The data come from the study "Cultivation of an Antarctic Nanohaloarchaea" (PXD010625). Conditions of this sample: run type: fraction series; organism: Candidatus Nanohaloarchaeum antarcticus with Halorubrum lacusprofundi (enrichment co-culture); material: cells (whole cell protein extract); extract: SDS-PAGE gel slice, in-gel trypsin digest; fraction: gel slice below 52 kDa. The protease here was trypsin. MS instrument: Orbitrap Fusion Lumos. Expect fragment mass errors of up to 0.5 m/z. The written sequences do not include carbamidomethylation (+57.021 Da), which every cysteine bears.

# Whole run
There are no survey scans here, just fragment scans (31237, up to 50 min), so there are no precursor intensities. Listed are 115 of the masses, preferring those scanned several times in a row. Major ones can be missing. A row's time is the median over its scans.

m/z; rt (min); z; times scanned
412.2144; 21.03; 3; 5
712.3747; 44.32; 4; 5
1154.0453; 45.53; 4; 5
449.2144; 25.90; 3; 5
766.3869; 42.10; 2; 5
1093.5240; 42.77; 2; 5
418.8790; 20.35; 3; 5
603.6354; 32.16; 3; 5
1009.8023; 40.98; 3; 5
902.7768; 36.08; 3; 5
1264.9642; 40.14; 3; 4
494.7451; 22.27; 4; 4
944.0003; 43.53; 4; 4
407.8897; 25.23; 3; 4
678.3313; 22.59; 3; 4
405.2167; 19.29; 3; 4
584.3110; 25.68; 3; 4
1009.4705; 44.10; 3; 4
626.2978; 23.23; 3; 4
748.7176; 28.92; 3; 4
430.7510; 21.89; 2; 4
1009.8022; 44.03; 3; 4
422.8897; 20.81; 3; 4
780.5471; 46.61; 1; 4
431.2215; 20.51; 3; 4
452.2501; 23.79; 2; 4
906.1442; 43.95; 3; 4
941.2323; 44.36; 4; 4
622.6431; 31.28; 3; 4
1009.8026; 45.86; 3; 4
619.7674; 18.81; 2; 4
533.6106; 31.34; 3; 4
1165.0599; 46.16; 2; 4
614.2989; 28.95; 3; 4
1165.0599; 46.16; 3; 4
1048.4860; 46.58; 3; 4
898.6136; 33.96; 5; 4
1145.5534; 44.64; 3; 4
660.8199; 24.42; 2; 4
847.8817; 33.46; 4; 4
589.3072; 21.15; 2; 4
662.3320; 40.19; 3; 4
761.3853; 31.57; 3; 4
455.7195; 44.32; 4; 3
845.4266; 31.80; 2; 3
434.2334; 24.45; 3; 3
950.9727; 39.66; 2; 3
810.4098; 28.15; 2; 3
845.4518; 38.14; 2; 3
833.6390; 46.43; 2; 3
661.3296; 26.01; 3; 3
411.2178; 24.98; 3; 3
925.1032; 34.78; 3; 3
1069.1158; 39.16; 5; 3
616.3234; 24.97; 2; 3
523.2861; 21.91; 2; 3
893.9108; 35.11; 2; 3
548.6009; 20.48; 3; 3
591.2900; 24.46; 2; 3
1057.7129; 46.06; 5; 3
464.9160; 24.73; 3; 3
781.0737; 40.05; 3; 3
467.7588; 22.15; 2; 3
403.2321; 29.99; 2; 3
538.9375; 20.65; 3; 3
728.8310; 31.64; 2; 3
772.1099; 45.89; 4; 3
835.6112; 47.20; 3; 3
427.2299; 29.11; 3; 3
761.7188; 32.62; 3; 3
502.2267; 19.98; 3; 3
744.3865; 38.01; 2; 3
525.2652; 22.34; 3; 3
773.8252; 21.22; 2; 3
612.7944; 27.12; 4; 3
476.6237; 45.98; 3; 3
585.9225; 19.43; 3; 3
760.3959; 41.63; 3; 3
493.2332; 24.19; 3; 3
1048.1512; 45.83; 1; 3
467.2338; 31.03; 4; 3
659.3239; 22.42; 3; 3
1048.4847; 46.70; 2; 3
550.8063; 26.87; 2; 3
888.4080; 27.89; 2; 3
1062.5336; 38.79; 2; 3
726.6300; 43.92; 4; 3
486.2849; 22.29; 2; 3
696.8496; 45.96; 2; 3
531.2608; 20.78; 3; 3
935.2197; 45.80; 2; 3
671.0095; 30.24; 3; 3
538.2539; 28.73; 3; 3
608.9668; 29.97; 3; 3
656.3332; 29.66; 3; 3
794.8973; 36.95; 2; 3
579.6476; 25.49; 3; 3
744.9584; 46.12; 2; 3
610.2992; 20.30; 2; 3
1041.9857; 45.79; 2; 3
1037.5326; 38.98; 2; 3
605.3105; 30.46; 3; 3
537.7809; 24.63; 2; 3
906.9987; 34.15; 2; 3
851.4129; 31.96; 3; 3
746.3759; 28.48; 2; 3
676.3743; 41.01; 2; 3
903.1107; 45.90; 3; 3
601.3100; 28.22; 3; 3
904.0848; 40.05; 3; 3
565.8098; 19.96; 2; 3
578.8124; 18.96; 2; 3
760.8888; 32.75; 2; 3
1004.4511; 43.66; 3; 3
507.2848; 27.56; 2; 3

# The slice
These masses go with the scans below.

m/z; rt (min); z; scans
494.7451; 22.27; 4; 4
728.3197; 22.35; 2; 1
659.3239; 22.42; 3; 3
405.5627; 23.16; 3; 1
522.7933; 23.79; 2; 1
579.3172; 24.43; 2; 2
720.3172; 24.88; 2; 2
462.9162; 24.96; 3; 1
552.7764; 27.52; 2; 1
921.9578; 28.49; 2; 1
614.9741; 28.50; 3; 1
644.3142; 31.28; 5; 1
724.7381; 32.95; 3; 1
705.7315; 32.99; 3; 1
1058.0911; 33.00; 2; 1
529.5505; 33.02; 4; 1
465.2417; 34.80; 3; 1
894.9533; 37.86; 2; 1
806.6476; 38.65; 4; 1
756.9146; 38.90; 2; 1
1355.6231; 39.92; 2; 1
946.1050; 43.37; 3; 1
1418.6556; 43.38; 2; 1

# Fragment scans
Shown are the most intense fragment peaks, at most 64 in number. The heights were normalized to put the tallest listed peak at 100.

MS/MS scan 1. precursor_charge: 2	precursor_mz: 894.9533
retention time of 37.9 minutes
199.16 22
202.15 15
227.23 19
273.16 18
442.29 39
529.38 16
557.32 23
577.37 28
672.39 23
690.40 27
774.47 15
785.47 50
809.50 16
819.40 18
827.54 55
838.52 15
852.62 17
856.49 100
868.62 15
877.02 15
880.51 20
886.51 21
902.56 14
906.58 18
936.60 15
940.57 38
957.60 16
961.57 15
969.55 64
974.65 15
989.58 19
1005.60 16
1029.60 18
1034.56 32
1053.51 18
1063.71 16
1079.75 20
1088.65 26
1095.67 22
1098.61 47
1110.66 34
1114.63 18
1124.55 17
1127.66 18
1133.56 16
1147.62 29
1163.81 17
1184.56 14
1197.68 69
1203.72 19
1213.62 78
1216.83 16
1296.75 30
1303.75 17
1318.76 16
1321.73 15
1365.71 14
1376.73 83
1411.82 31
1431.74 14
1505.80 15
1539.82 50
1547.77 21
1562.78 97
Likeliest peptide: LLGEYDELALDDLGPR (confidence 99%)
Matched peaks:
ion	m/z
y8+	856.49
y14+	1562.78
y12+	1376.73
y11+	1213.62
y9+	969.55
y7+	785.47
y10+	1098.61
y4+	442.29
y6+	672.39
y5+	557.32
a2+	199.16
b2+	227.23
y13+	1505.80
y15++ or y8-H2O+	838.52

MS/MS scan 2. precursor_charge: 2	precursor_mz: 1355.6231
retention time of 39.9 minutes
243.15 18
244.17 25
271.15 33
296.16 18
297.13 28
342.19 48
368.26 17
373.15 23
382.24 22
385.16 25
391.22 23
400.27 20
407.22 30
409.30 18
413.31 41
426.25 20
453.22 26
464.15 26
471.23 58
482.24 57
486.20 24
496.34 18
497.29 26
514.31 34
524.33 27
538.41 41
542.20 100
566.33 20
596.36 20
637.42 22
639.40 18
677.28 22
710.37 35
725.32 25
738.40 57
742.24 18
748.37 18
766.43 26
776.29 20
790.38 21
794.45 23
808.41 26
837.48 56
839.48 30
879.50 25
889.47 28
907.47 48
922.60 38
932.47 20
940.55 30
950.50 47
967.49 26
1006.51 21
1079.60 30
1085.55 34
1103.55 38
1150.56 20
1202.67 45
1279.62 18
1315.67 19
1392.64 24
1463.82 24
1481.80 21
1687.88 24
Likeliest peptide: AAGAAAEPVVLEGDETYVLENEFGSDG (confidence 99%)
Matched peaks:
ion	m/z
b7+	542.20
y5+	482.24
b9+	738.40
b10+	837.48
b5+	342.19
b11+	950.50
b6+	413.31
a11+	922.60
a9+	710.37
a7+	514.31
b4+	271.15
b12+	1079.60
b7-H2O+	524.33
y9+	967.49
y5-H2O+	464.15
a6+	385.16
y7+	725.32
b16-H2O+	1463.82
b16+	1481.80
b11-H2O+	932.47
a4+	243.15
b8+	639.40

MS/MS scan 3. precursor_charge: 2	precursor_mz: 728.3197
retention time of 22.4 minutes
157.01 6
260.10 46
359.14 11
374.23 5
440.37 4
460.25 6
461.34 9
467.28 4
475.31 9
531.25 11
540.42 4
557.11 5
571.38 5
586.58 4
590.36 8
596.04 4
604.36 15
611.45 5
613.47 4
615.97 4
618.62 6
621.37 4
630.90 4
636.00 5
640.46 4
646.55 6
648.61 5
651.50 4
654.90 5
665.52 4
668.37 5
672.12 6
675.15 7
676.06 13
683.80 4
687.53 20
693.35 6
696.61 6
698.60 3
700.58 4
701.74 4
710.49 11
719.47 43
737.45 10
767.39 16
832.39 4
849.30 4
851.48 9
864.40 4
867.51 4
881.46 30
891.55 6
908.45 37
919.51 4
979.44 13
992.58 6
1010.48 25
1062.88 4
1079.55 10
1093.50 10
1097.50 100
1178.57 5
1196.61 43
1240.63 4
Likeliest peptide: QSM(ox)NAGNFESAQR (confidence 99%)
Matched peaks:
ion	m/z
precursor-H2O++	719.47
y8+	908.45
y9+	979.44
b5-NH3+	531.25
y10+	1093.50
y6+	737.45
y4+	461.34
y7+	851.48
y5+	590.36
b4-NH3+	460.25
y8-NH3+	891.55
y3+	374.23
y11+	1240.63
b8-NH3+	849.30

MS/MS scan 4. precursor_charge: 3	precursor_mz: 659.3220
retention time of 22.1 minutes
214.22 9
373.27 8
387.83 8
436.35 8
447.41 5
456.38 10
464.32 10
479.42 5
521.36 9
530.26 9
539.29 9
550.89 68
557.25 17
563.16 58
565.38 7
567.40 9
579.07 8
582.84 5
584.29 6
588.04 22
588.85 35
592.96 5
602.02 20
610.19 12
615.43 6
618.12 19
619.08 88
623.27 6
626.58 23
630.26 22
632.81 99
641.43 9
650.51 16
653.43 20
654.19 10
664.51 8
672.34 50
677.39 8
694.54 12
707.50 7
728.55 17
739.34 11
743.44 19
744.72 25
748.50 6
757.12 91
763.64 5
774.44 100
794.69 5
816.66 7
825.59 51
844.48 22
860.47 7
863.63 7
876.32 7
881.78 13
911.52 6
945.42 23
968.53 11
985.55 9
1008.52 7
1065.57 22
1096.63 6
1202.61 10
Likeliest peptide: VNIHGGACAQGHPIGSTGSR (confidence 99%)
Matched peaks:
ion	m/z
y8+	774.44
y16++	757.12
y17+++	550.89
y17++	825.59
y19+++	626.58
b11+	1065.57
precursor-H2O+++	653.43
b12++	602.02
y15++	728.55
b13++	650.51
y18++	881.78
y10+	968.53
b4+	464.32
y9++	456.38
b12+	1202.61
b5+	521.36
b2+	214.22
b13-H2O++	641.43
y7+	677.39
a4+	436.35
y8++	387.83
y13++	664.51
b10+	1008.52
y9+	911.52
y12++	584.29
y11+	1096.63
b12-H2O++	592.96

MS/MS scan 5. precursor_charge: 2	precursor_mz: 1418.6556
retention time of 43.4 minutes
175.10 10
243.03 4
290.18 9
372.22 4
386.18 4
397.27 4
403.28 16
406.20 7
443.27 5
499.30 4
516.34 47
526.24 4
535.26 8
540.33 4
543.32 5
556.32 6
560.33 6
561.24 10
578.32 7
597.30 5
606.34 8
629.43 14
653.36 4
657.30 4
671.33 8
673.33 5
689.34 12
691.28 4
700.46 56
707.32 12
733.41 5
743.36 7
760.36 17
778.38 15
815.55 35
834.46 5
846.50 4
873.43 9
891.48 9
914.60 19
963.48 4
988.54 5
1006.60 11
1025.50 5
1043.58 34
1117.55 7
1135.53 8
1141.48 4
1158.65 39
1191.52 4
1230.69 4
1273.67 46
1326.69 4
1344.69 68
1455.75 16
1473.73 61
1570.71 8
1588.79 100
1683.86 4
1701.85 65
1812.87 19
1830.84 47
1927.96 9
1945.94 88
Likeliest peptide: TAYGGQEALDELDEADDEVDAILLDR (confidence 99%)
Matched peaks:
ion	m/z
y14+	1588.79
y17+	1945.94
y12+	1344.69
y15+	1701.85
y13+	1473.73
y6+	700.46
y4+	516.34
y16+	1830.84
y11+	1273.67
y10+	1158.65
y7+	815.55
y9+	1043.58
y16-H2O+	1812.87
y8+	914.60
b8-H2O+	760.36
y13-H2O+	1455.75
y3+	403.28
b8+	778.38
y5+	629.43
b7+	707.32
b7-H2O+	689.34
b10+	1006.60
b6-NH3+	561.24
y1+	175.10
b9+	891.48
b9-H2O+	873.43
y2+	290.18
y17-H2O+	1927.96
b11+	1135.53
y14-H2O+	1570.71
b6+	578.32
b11-H2O+	1117.55
b6-H2O+	560.33
b10-H2O+	988.54
y9-H2O+	1025.50
b12-H2O+	1230.69
y3-NH3+	386.18
y12-H2O+	1326.69
y15-H2O+	1683.86
y4-NH3+	499.30

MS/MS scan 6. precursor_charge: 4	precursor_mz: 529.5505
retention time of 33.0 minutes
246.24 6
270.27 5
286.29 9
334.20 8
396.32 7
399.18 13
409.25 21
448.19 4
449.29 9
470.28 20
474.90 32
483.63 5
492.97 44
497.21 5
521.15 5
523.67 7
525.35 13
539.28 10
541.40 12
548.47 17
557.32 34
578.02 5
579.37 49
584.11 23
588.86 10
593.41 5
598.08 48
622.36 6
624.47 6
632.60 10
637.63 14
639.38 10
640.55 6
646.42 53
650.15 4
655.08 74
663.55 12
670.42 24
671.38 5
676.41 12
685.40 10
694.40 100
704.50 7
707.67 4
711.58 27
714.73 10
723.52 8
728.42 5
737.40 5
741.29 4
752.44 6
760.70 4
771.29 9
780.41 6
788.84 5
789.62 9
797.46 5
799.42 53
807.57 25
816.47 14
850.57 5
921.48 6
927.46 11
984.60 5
Likeliest peptide: RLEASLEKGPLNIDGIYVK (confidence 99%)
Matched peaks:
ion	m/z
y6+	694.40
b12++	655.08
b7+	799.42
y5+	579.37
b11++	598.08
b9++	492.97
b5+	557.32
b13+++	474.90
b13++	711.58
y7+	807.57
b6+	670.42
y3+	409.25
b4+	470.28
precursor-H2O++++	525.35
b3+ or b11+++	399.18
b10++	541.40
y6-H2O+	676.41
b8+	927.46
b5-H2O+	539.28
b11-H2O++	588.86
y13++	723.52
y8+	921.48
y2+	246.24
b15++	797.46
b2+	270.27
b6+ 13C	671.38
b9+	984.60

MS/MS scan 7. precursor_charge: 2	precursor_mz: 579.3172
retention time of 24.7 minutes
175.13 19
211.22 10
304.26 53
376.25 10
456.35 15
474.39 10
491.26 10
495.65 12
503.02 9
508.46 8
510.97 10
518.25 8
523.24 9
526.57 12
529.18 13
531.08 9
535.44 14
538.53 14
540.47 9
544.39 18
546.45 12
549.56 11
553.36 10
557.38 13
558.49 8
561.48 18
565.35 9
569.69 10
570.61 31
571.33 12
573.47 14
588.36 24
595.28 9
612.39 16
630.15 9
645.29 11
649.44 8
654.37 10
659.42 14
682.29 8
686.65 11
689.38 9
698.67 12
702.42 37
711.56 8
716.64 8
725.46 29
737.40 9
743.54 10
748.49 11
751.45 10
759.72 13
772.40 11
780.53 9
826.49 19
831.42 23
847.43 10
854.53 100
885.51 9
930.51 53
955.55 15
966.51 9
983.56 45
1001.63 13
Likeliest peptide: ARVEGVLEER (confidence 99%)
Matched peaks:
ion	m/z
b8+	854.53
y8+	930.51
y2+	304.26
b9+	983.56
y6+	702.42
precursor-H2O++	570.61
b7+	725.46
y7+	831.42
y1+	175.13
b6+	612.39
b4+	456.35
y4+	546.45
y5+	645.29
b2-NH3+	211.22
b9-NH3+	966.51

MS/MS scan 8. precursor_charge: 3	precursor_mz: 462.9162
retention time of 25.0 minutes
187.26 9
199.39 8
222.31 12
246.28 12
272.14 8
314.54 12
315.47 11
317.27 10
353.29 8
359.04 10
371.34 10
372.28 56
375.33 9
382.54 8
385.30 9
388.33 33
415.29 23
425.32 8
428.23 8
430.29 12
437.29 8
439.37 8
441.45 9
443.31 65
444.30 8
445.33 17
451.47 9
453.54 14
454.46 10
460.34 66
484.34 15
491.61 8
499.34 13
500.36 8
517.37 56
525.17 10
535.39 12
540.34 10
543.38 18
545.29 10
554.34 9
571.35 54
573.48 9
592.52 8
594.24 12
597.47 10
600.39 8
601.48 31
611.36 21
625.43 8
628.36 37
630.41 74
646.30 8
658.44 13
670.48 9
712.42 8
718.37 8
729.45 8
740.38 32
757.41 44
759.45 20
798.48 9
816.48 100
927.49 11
Likeliest peptide: RTNAQGELEAAVK (confidence 99%)
Matched peaks:
ion	m/z
y8+	816.48
y6+	630.41
b4+	443.31
b3+	372.28
y5+	517.37
b5+ or b11++	571.35
b7+	757.41
b6+	628.36
y4+	388.33
a4+	415.29
y7+	759.45
a5+	543.38
y5-H2O+ or y10-H2O++	499.34
b4++	222.31
y2+	246.28
y9-NH3+	927.49
y3+	317.27
b5-NH3+	554.34
b4-H2O+	425.32
a6+	600.39
a7+	729.45
b4+ 13C	444.30

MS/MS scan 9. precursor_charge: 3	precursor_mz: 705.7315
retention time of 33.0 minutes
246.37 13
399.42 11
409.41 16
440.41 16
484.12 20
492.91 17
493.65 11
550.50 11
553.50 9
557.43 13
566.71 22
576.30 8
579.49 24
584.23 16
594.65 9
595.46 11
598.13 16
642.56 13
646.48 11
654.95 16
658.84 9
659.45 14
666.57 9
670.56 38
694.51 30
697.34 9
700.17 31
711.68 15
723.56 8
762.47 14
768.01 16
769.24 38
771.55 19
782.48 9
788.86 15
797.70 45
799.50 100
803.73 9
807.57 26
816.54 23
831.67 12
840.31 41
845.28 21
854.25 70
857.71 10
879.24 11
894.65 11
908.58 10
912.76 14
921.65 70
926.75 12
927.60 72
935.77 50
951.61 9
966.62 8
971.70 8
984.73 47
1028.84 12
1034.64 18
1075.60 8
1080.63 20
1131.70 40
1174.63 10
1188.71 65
The same neutral mass as scan 6, in a different charge state and at about the same time. Shared peaks include that scan's b15++, y2+, y3+, y5+, y6+, y7+, y8+ and y13++.
Likeliest peptide: RLEASLEKGPLNIDGIYVK (confidence 99%)
Matched peaks:
ion	m/z
b7+	799.50
b8+	927.60
y8+	921.65
b16++	854.25
y11+	1188.71
b17++	935.77
b9+	984.73
b15++	797.70
y10+	1131.70
b6+	670.56
b14++	769.24
precursor-H2O+++	700.17
y6+	694.51
y7+	807.57
y5+	579.49
y10++	566.71
y9+	1034.64
b9++	492.91
b11++	598.13
y3+	409.41
b12++	654.95
b13++	711.68
b5+	557.43
y2+	246.37
b17-H2O++	926.75
b3+	399.42
b7-NH3+	782.48
y12++	658.84
b9-H2O+	966.62
y13++	723.56

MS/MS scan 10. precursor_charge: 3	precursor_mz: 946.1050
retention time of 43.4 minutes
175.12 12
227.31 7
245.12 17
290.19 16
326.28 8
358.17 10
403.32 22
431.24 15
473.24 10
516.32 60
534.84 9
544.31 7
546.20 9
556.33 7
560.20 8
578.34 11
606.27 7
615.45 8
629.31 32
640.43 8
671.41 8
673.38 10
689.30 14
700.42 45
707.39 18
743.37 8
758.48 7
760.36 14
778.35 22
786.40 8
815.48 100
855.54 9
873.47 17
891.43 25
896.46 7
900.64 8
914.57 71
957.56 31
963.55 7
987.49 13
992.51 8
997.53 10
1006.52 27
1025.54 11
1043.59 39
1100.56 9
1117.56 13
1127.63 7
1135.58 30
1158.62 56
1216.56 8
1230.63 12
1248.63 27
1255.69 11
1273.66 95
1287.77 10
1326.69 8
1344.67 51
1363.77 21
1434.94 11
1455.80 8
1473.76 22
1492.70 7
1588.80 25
The same neutral mass as scan 5, at another charge and at about the same time. The peaks in common include scan 5's y7+, y8+, y9+, y10+, y11+, y12+, y13+ and y14+.
Likeliest peptide: TAYGGQEALDELDEADDEVDAILLDR (confidence 99%)
Matched peaks:
ion	m/z
y7+	815.48
y11+	1273.66
y8+	914.57
y4+	516.32
y10+	1158.62
y12+	1344.67
y6+	700.42
y9+	1043.59
y5+	629.31
b11+	1135.58
b10+	1006.52
b12+	1248.63
b9+	891.43
y14+	1588.80
b8+	778.35
y13+	1473.76
y3+	403.32
b13+	1363.77
b7+	707.39
b9-H2O+	873.47
y2+	290.19
b8-H2O+	760.36
b7-H2O+	689.30
b11-H2O+	1117.56
y1+	175.12
b12-H2O+	1230.63
b6+	578.34
y9-H2O+	1025.54
y11-H2O+	1255.69
y12-H2O+	1326.69
b6-H2O+	560.20
y8-H2O+	896.46
b14+	1492.70

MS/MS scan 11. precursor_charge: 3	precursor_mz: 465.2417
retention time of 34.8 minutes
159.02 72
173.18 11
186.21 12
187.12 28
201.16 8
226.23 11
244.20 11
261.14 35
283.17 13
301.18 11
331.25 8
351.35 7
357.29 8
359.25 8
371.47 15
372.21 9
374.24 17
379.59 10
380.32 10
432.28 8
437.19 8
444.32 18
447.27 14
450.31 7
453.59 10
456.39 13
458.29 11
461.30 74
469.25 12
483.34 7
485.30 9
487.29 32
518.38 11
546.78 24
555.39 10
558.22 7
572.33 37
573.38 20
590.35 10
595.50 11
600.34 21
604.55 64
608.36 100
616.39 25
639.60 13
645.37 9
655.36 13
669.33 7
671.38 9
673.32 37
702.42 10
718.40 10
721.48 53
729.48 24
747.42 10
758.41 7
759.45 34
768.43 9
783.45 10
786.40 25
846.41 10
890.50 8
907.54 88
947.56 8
Likeliest peptide: DADGKWLFSLNK (confidence 99%)
Matched peaks:
ion	m/z
y5+	608.36
y7+	907.54
y4+	461.30
y10++	604.55
y6+	721.48
b6+	673.32
y2+	261.14
b5+	487.29
b2+	187.12
b7+	786.40
y9++	546.78
y4-NH3+	444.32
y3+	374.24
b5-H2O+	469.25
y8++	518.38
y10-H2O++	595.50
b8-H2O++	458.29
y2-NH3+ or b5++	244.20
y5-H2O+	590.35
b7-H2O+	768.43
y7-NH3+	890.50
y3-NH3+	357.29
a7+	758.41
b10-H2O++	558.22

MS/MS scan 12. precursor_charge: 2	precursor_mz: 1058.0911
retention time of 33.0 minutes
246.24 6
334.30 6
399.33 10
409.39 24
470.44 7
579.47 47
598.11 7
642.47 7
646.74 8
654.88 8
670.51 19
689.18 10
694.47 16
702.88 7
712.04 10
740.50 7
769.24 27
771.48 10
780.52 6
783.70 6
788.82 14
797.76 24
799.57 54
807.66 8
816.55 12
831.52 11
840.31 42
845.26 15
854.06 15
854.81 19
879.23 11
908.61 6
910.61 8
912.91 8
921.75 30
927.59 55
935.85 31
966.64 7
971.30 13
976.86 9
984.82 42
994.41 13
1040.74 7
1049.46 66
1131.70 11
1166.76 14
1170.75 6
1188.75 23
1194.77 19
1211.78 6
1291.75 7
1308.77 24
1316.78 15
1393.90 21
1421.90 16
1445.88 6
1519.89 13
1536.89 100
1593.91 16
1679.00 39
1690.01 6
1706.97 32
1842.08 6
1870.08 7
The same neutral mass as scan 9, at another charge and at about the same time. The peaks in common include that scan's y2+, y3+, y5+, y6+, y7+, y8+, y10+ and y11+.
Likeliest peptide: RLEASLEKGPLNIDGIYVK (confidence 99%)
Matched peaks:
ion	m/z
b14+	1536.89
precursor-H2O++	1049.46
b8+	927.59
b7+	799.57
y5+	579.47
b9+ or b18++	984.82
a16+	1679.00
b16+	1706.97
b17++	935.85
y8+	921.75
b14++	769.24
b15++	797.76
y3+	409.39
b12+	1308.77
y11+	1188.75
a13+	1393.90
b11+	1194.77
b6+	670.51
y6+	694.47
b15+	1593.91
b13+	1421.90
y12+	1316.78
b16++	854.06
a11+	1166.76
b14-NH3+	1519.89
y18-H2O++	971.30
y10+	1131.70
a7+	771.48
b3+	399.33
b8-NH3+	910.61
y7+	807.66
b12++	654.88
b12-NH3+	1291.75
a6+	642.47
b17+	1870.08
b11++	598.11
b9-H2O+	966.64
b4+	470.44
a17+	1842.08
y2+	246.24
y13+	1445.88
b16-NH3+	1690.01
y11-H2O+	1170.75

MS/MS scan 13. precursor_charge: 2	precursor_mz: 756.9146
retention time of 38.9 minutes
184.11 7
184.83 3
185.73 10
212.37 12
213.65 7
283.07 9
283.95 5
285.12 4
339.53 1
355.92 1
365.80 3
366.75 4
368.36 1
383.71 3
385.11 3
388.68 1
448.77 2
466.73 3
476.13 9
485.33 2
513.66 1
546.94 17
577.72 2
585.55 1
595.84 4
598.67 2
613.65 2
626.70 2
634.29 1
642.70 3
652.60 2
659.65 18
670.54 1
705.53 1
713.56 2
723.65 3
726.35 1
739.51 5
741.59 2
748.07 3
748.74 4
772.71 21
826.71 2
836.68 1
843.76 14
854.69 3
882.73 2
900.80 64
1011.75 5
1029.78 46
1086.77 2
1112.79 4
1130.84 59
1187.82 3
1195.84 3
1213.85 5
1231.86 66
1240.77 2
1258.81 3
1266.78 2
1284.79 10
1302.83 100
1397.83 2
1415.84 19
Likeliest peptide: PLATTEGALLASVNR (confidence 90%)
Matched peaks:
ion	m/z
y13+	1302.83
y12+	1231.86
y9+	900.80
y11+	1130.84
y10+	1029.78
y7+	772.71
y14+	1415.84
y6+	659.65
y8+	843.76
y13-H2O+	1284.79
y12-H2O+	1213.85
y10-H2O+	1011.75
y11-H2O+	1112.79
precursor-H2O++	748.07
b9+	854.69
b8-H2O+	723.65
b8+	741.59
b6+	613.65
a8+	713.56
b7+	670.54

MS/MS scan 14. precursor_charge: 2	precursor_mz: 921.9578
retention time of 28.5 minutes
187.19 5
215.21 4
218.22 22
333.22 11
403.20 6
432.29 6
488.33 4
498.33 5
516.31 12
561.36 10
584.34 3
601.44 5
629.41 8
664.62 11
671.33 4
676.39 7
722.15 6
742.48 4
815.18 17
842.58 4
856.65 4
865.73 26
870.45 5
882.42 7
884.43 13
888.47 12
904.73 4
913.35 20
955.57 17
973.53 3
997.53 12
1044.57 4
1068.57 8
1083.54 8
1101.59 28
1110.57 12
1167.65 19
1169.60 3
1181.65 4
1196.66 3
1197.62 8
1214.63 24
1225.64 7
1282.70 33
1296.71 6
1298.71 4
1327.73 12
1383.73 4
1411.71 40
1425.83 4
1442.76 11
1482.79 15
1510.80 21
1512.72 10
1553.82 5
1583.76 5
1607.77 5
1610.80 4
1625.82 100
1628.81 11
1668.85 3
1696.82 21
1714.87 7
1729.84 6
Likeliest peptide: ITGEDIIGRPDDEVDAK (confidence 99%)
Matched peaks:
ion	m/z
b15+	1625.82
b13+	1411.71
b12+	1282.70
y10+	1101.59
y16++	865.73
y11+	1214.63
y2+	218.22
b14+	1510.80
b16+	1696.82
b11+	1167.65
b9+	955.57
y15++	815.18
a14+	1482.79
b5+	516.31
y8+	888.47
y12+	1327.73
y3+	333.22
y13+	1442.76
y15+	1628.81
y12++	664.62
y5+	561.36
b6+	629.41
y11-NH3+	1197.62
y10-H2O+	1083.54
y6+	676.39
y16+	1729.84
y13++	722.15
y4+	432.29
y8-H2O+	870.45
y14-H2O+	1553.82
a6+	601.44
a2+	187.19
b5-H2O+	498.33
b15-H2O+	1607.77
b7+	742.48
a13+	1383.73
y15-H2O+	1610.80
y16-H2O++	856.65
a5+	488.33
b2+	215.21
y9+	1044.57
y13-NH3+	1425.83
b11++	584.34
a16+	1668.85
y11-H2O+	1196.66

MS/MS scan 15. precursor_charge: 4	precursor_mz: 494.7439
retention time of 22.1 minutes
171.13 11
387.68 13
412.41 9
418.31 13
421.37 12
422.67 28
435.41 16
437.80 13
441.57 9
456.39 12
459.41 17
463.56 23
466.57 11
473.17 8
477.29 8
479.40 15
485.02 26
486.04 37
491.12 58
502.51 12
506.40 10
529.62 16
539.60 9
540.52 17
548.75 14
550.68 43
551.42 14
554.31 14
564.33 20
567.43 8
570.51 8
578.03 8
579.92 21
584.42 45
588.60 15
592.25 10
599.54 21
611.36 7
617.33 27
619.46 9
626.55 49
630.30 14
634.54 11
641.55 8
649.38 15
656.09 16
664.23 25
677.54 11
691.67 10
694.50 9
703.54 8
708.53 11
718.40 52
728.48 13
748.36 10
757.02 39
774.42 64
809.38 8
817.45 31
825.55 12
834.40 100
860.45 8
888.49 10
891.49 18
The same neutral mass as scan 4, in a different charge state and at about the same time. Shared peaks include that scan's y9++, y12++, y13++, y15++, y16++, y17++, y17+++ and y19+++.
Likeliest peptide: VNIHGGACAQGHPIGSTGSR (confidence 99%)
Matched peaks:
ion	m/z
y8+	774.42
y19+++	626.55
y12++	584.42
y17+++	550.68
y16++	757.02
y15+++	486.04
y10++	485.02
y13++	664.23
y6+	564.33
b7+	649.38
y11++	548.75
y15++	728.48
y17++	825.55
y9++	456.39
y7+	677.54
b8+	809.38

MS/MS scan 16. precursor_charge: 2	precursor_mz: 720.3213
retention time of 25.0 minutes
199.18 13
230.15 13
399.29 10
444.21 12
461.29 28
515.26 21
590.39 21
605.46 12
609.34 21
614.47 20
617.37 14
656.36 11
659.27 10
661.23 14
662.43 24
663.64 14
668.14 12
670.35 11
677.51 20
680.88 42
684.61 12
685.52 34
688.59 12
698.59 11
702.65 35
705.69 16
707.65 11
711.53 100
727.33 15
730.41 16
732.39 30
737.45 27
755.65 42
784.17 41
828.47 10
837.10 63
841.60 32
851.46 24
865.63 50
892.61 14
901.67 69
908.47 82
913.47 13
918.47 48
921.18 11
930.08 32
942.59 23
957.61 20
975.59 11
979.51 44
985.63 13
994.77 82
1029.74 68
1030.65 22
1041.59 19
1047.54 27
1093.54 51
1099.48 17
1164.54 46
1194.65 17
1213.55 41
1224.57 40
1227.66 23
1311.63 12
Against scan 3, this peptide measures about 16.00 Da lighter. The peaks in common include scan 3's y5+, y6+, y7+, y8+, y9+ and y10+. Moved by the same mass: scan 3's y11+ to 1224.57.
Likeliest peptide: QSMNAGNFESAQR (confidence 99%)
Matched peaks:
ion	m/z
precursor-H2O++	711.53
y8+	908.47
y10+	1093.54
y9+	979.51
y11+	1224.57
y4+ or b4+	461.29
y6+	737.45
y7+	851.46
b5-NH3+	515.26
y5+	590.39
b2-NH3+	199.18
y12+	1311.63
b4-NH3+	444.21
y12++	656.36

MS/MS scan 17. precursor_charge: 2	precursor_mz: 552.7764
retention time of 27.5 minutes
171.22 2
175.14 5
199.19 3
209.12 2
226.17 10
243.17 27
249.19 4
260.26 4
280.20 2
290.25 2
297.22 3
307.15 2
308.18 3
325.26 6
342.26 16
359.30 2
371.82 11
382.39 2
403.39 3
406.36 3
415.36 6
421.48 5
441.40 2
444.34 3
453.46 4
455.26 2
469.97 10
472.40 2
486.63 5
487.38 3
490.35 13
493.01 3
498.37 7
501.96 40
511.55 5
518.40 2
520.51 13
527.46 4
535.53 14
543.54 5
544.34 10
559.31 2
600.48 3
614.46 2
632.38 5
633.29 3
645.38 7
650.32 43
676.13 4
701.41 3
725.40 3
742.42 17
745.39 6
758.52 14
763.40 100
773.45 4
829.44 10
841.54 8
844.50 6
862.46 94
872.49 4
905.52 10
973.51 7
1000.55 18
Likeliest peptide: NQVLCSLDR (confidence 99%)
Matched peaks:
ion	m/z
y6+	763.40
y7+	862.46
y5+	650.32
b2+	243.17
b3+	342.26
y4+	490.35
b2-NH3+	226.17
y8-NH3+	973.51
b3-NH3+	325.26
y6-H2O+	745.39
y7-H2O+	844.50
y5-H2O+	632.38
y1+	175.14
y3+	403.39
y2+	290.25
b4+	455.26

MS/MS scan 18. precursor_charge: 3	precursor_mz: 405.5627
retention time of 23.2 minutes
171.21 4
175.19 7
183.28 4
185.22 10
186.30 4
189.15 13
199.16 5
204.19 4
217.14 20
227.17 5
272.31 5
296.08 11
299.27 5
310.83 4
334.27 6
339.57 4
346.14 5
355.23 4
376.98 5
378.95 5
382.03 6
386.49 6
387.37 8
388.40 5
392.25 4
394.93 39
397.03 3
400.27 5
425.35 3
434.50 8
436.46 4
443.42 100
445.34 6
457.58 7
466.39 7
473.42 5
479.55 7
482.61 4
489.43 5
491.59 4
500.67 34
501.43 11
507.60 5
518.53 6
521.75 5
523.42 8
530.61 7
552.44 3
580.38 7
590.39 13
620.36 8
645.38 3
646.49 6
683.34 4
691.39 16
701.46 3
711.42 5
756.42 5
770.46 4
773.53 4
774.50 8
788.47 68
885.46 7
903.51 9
Likeliest peptide: SELPPTTSVKR (confidence 98%)
Matched peaks:
ion	m/z
y8++	443.42
y7+	788.47
y7++	394.93
b2+	217.14
y6+	691.39
y5+	590.39
a2+	189.15
y8+++ or y5++	296.08
y8-H2O++	434.50
y8+	885.46
y1+	175.19
y4+	489.43

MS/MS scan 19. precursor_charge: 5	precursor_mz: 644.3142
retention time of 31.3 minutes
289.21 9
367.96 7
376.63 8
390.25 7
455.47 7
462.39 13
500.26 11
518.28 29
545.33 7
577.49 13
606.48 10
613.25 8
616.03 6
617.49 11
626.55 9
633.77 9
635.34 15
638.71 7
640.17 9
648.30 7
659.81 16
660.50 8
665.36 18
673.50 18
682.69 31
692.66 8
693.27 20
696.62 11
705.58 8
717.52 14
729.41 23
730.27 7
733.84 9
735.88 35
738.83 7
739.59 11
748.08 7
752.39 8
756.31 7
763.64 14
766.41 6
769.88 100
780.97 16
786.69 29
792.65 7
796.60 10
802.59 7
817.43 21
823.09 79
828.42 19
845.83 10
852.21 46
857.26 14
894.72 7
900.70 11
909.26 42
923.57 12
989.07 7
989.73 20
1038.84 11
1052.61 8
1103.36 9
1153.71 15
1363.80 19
Likeliest peptide: CQTQFSCTEVCPKDIPLTEHIQELKR (confidence 99%)
Matched peaks:
ion	m/z
y19+++	769.88
y20+++	823.09
y15++	909.26
y18+++	735.88
y11++	682.69
b4+	518.28
y6+	786.69
y11+	1363.80
y5+	673.50
b5+	665.36
y16+++	659.81
y9+	1153.71
y7++	462.39
y9++	577.49
y7+	923.57
y17++	1038.84
b4-H2O+	500.26
y13++	796.60
y15+++	606.48
y18++	1103.36
b2+	289.21
b6+	752.39
y8+	1052.61
b5-NH3+	648.30
y4+	545.33
y16++	989.07
b3+	390.25

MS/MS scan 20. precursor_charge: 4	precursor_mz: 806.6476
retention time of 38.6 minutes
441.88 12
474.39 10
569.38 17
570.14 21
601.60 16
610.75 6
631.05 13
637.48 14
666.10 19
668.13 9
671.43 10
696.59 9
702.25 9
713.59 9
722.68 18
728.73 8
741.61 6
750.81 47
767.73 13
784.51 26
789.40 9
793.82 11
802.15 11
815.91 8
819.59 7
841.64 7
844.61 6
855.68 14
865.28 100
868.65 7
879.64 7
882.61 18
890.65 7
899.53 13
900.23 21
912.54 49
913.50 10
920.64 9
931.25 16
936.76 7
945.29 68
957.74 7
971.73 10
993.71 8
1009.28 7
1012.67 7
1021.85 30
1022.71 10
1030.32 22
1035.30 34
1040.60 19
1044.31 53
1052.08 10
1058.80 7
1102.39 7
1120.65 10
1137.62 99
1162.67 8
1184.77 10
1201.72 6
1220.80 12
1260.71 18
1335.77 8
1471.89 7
Likeliest peptide: RRDLLLDGFDEIGIDCPTPQGAFYAMPR (confidence 99%)
Matched peaks:
ion	m/z
b15++	865.28
y10+	1137.62
b16++	945.29
b18++	1044.31
y8+	912.54
b13++	750.81
b18-H2O++	1035.30
y6+	784.51
y9+	1040.60
b11++	666.10
b7+	882.61
b12++	722.68
y10++	569.38
b10++	601.60
y5+ or b5-NH3+	637.48
b6+	767.73
b7++	441.88
y4+	474.39
y10-NH3+	1120.65
y8+ 13C	913.50
b18+++	696.59
y21-H2O++	1162.67
b17++	993.71
y12+	1335.77
a9+	1058.80
b10+	1201.72

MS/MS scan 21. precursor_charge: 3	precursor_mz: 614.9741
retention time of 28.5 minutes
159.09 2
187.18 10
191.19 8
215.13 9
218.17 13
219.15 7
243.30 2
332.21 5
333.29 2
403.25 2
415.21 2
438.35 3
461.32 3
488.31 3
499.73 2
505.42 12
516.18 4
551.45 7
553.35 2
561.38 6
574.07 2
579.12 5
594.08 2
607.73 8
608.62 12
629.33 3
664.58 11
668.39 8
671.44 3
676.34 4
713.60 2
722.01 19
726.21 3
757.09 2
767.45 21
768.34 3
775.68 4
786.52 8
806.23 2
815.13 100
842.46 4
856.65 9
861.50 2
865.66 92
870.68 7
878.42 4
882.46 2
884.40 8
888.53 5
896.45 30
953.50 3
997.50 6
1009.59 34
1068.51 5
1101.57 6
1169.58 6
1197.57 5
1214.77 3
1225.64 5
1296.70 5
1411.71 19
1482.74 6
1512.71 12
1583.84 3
Same neutral mass as scan 14, at another charge and at about the same time. The peaks in common include that scan's y6+, y8+, y10+, y11+, y12++, y13++, y15++ and y16++.
Likeliest peptide: ITGEDIIGRPDDEVDAK (confidence 99%)
Matched peaks:
ion	m/z
y15++	815.13
y16++	865.66
b13+	1411.71
y13++	722.01
y2+	218.17
y12++	664.58
a2+	187.18
y16-H2O++	856.65
b2+	215.13
y11++	607.73
y14++	786.52
y10++	551.45
y5+	561.38
y10+	1101.57
y11-NH3+	1197.57
y8+	888.53
y6+	676.34
b5+	516.18
y11+	1214.77
b6+	629.33

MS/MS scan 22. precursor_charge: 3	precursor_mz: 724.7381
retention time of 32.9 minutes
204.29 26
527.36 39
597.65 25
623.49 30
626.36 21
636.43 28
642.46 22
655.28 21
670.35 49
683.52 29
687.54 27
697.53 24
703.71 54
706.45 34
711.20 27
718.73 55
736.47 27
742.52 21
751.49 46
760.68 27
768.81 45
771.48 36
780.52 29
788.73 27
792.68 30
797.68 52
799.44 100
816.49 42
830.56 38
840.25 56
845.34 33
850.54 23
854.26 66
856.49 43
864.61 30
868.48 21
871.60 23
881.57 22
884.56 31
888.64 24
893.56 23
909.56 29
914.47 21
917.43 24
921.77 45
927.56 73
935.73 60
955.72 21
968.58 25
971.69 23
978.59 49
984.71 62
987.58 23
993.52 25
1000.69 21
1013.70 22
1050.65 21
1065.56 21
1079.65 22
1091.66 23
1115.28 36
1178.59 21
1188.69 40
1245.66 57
Likeliest peptide: unidentified

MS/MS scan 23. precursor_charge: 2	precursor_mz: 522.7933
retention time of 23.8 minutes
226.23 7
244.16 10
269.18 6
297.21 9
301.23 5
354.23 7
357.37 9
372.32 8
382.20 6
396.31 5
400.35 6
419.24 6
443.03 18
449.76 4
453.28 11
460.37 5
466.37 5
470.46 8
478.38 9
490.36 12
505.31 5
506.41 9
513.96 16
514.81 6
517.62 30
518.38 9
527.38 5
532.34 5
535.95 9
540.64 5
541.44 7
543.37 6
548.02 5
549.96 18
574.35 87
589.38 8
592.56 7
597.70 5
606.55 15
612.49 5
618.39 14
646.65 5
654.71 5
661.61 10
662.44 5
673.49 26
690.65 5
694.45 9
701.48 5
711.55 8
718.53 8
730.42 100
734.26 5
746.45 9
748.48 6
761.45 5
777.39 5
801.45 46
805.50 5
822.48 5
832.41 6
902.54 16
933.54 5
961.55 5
Likeliest peptide: AATAGVGGSVVR (confidence 99%)
Matched peaks:
ion	m/z
y8+	730.42
y6+	574.35
y9+	801.45
y7+	673.49
precursor-H2O++	513.96
y10+	902.54
b6-H2O+	453.28
b3+	244.16
b4-H2O+	297.21
y11-H2O++	478.38
b5+	372.32
b3-H2O+	226.23
b5-H2O+	354.23
y4+	460.37

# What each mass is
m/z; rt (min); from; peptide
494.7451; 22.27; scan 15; VNIHGGACAQGHPIGSTGSR
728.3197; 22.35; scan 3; QSM(ox)NAGNFESAQR
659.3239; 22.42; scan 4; VNIHGGACAQGHPIGSTGSR
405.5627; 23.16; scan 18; SELPPTTSVKR
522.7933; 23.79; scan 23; AATAGVGGSVVR
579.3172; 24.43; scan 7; ARVEGVLEER
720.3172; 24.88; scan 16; QSMNAGNFESAQR
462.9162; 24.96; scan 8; RTNAQGELEAAVK
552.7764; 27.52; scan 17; NQVLCSLDR
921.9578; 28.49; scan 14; ITGEDIIGRPDDEVDAK
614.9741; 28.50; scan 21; ITGEDIIGRPDDEVDAK
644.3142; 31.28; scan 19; CQTQFSCTEVCPKDIPLTEHIQELKR
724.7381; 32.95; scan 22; unlabelled
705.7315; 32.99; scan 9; RLEASLEKGPLNIDGIYVK
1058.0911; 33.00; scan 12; RLEASLEKGPLNIDGIYVK
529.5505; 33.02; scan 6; RLEASLEKGPLNIDGIYVK
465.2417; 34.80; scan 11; DADGKWLFSLNK
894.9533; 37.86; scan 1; LLGEYDELALDDLGPR
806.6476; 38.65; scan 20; RRDLLLDGFDEIGIDCPTPQGAFYAMPR
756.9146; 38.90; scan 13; PLATTEGALLASVNR
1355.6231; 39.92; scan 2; AAGAAAEPVVLEGDETYVLENEFGSDG
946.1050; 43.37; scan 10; TAYGGQEALDELDEADDEVDAILLDR
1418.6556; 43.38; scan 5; TAYGGQEALDELDEADDEVDAILLDR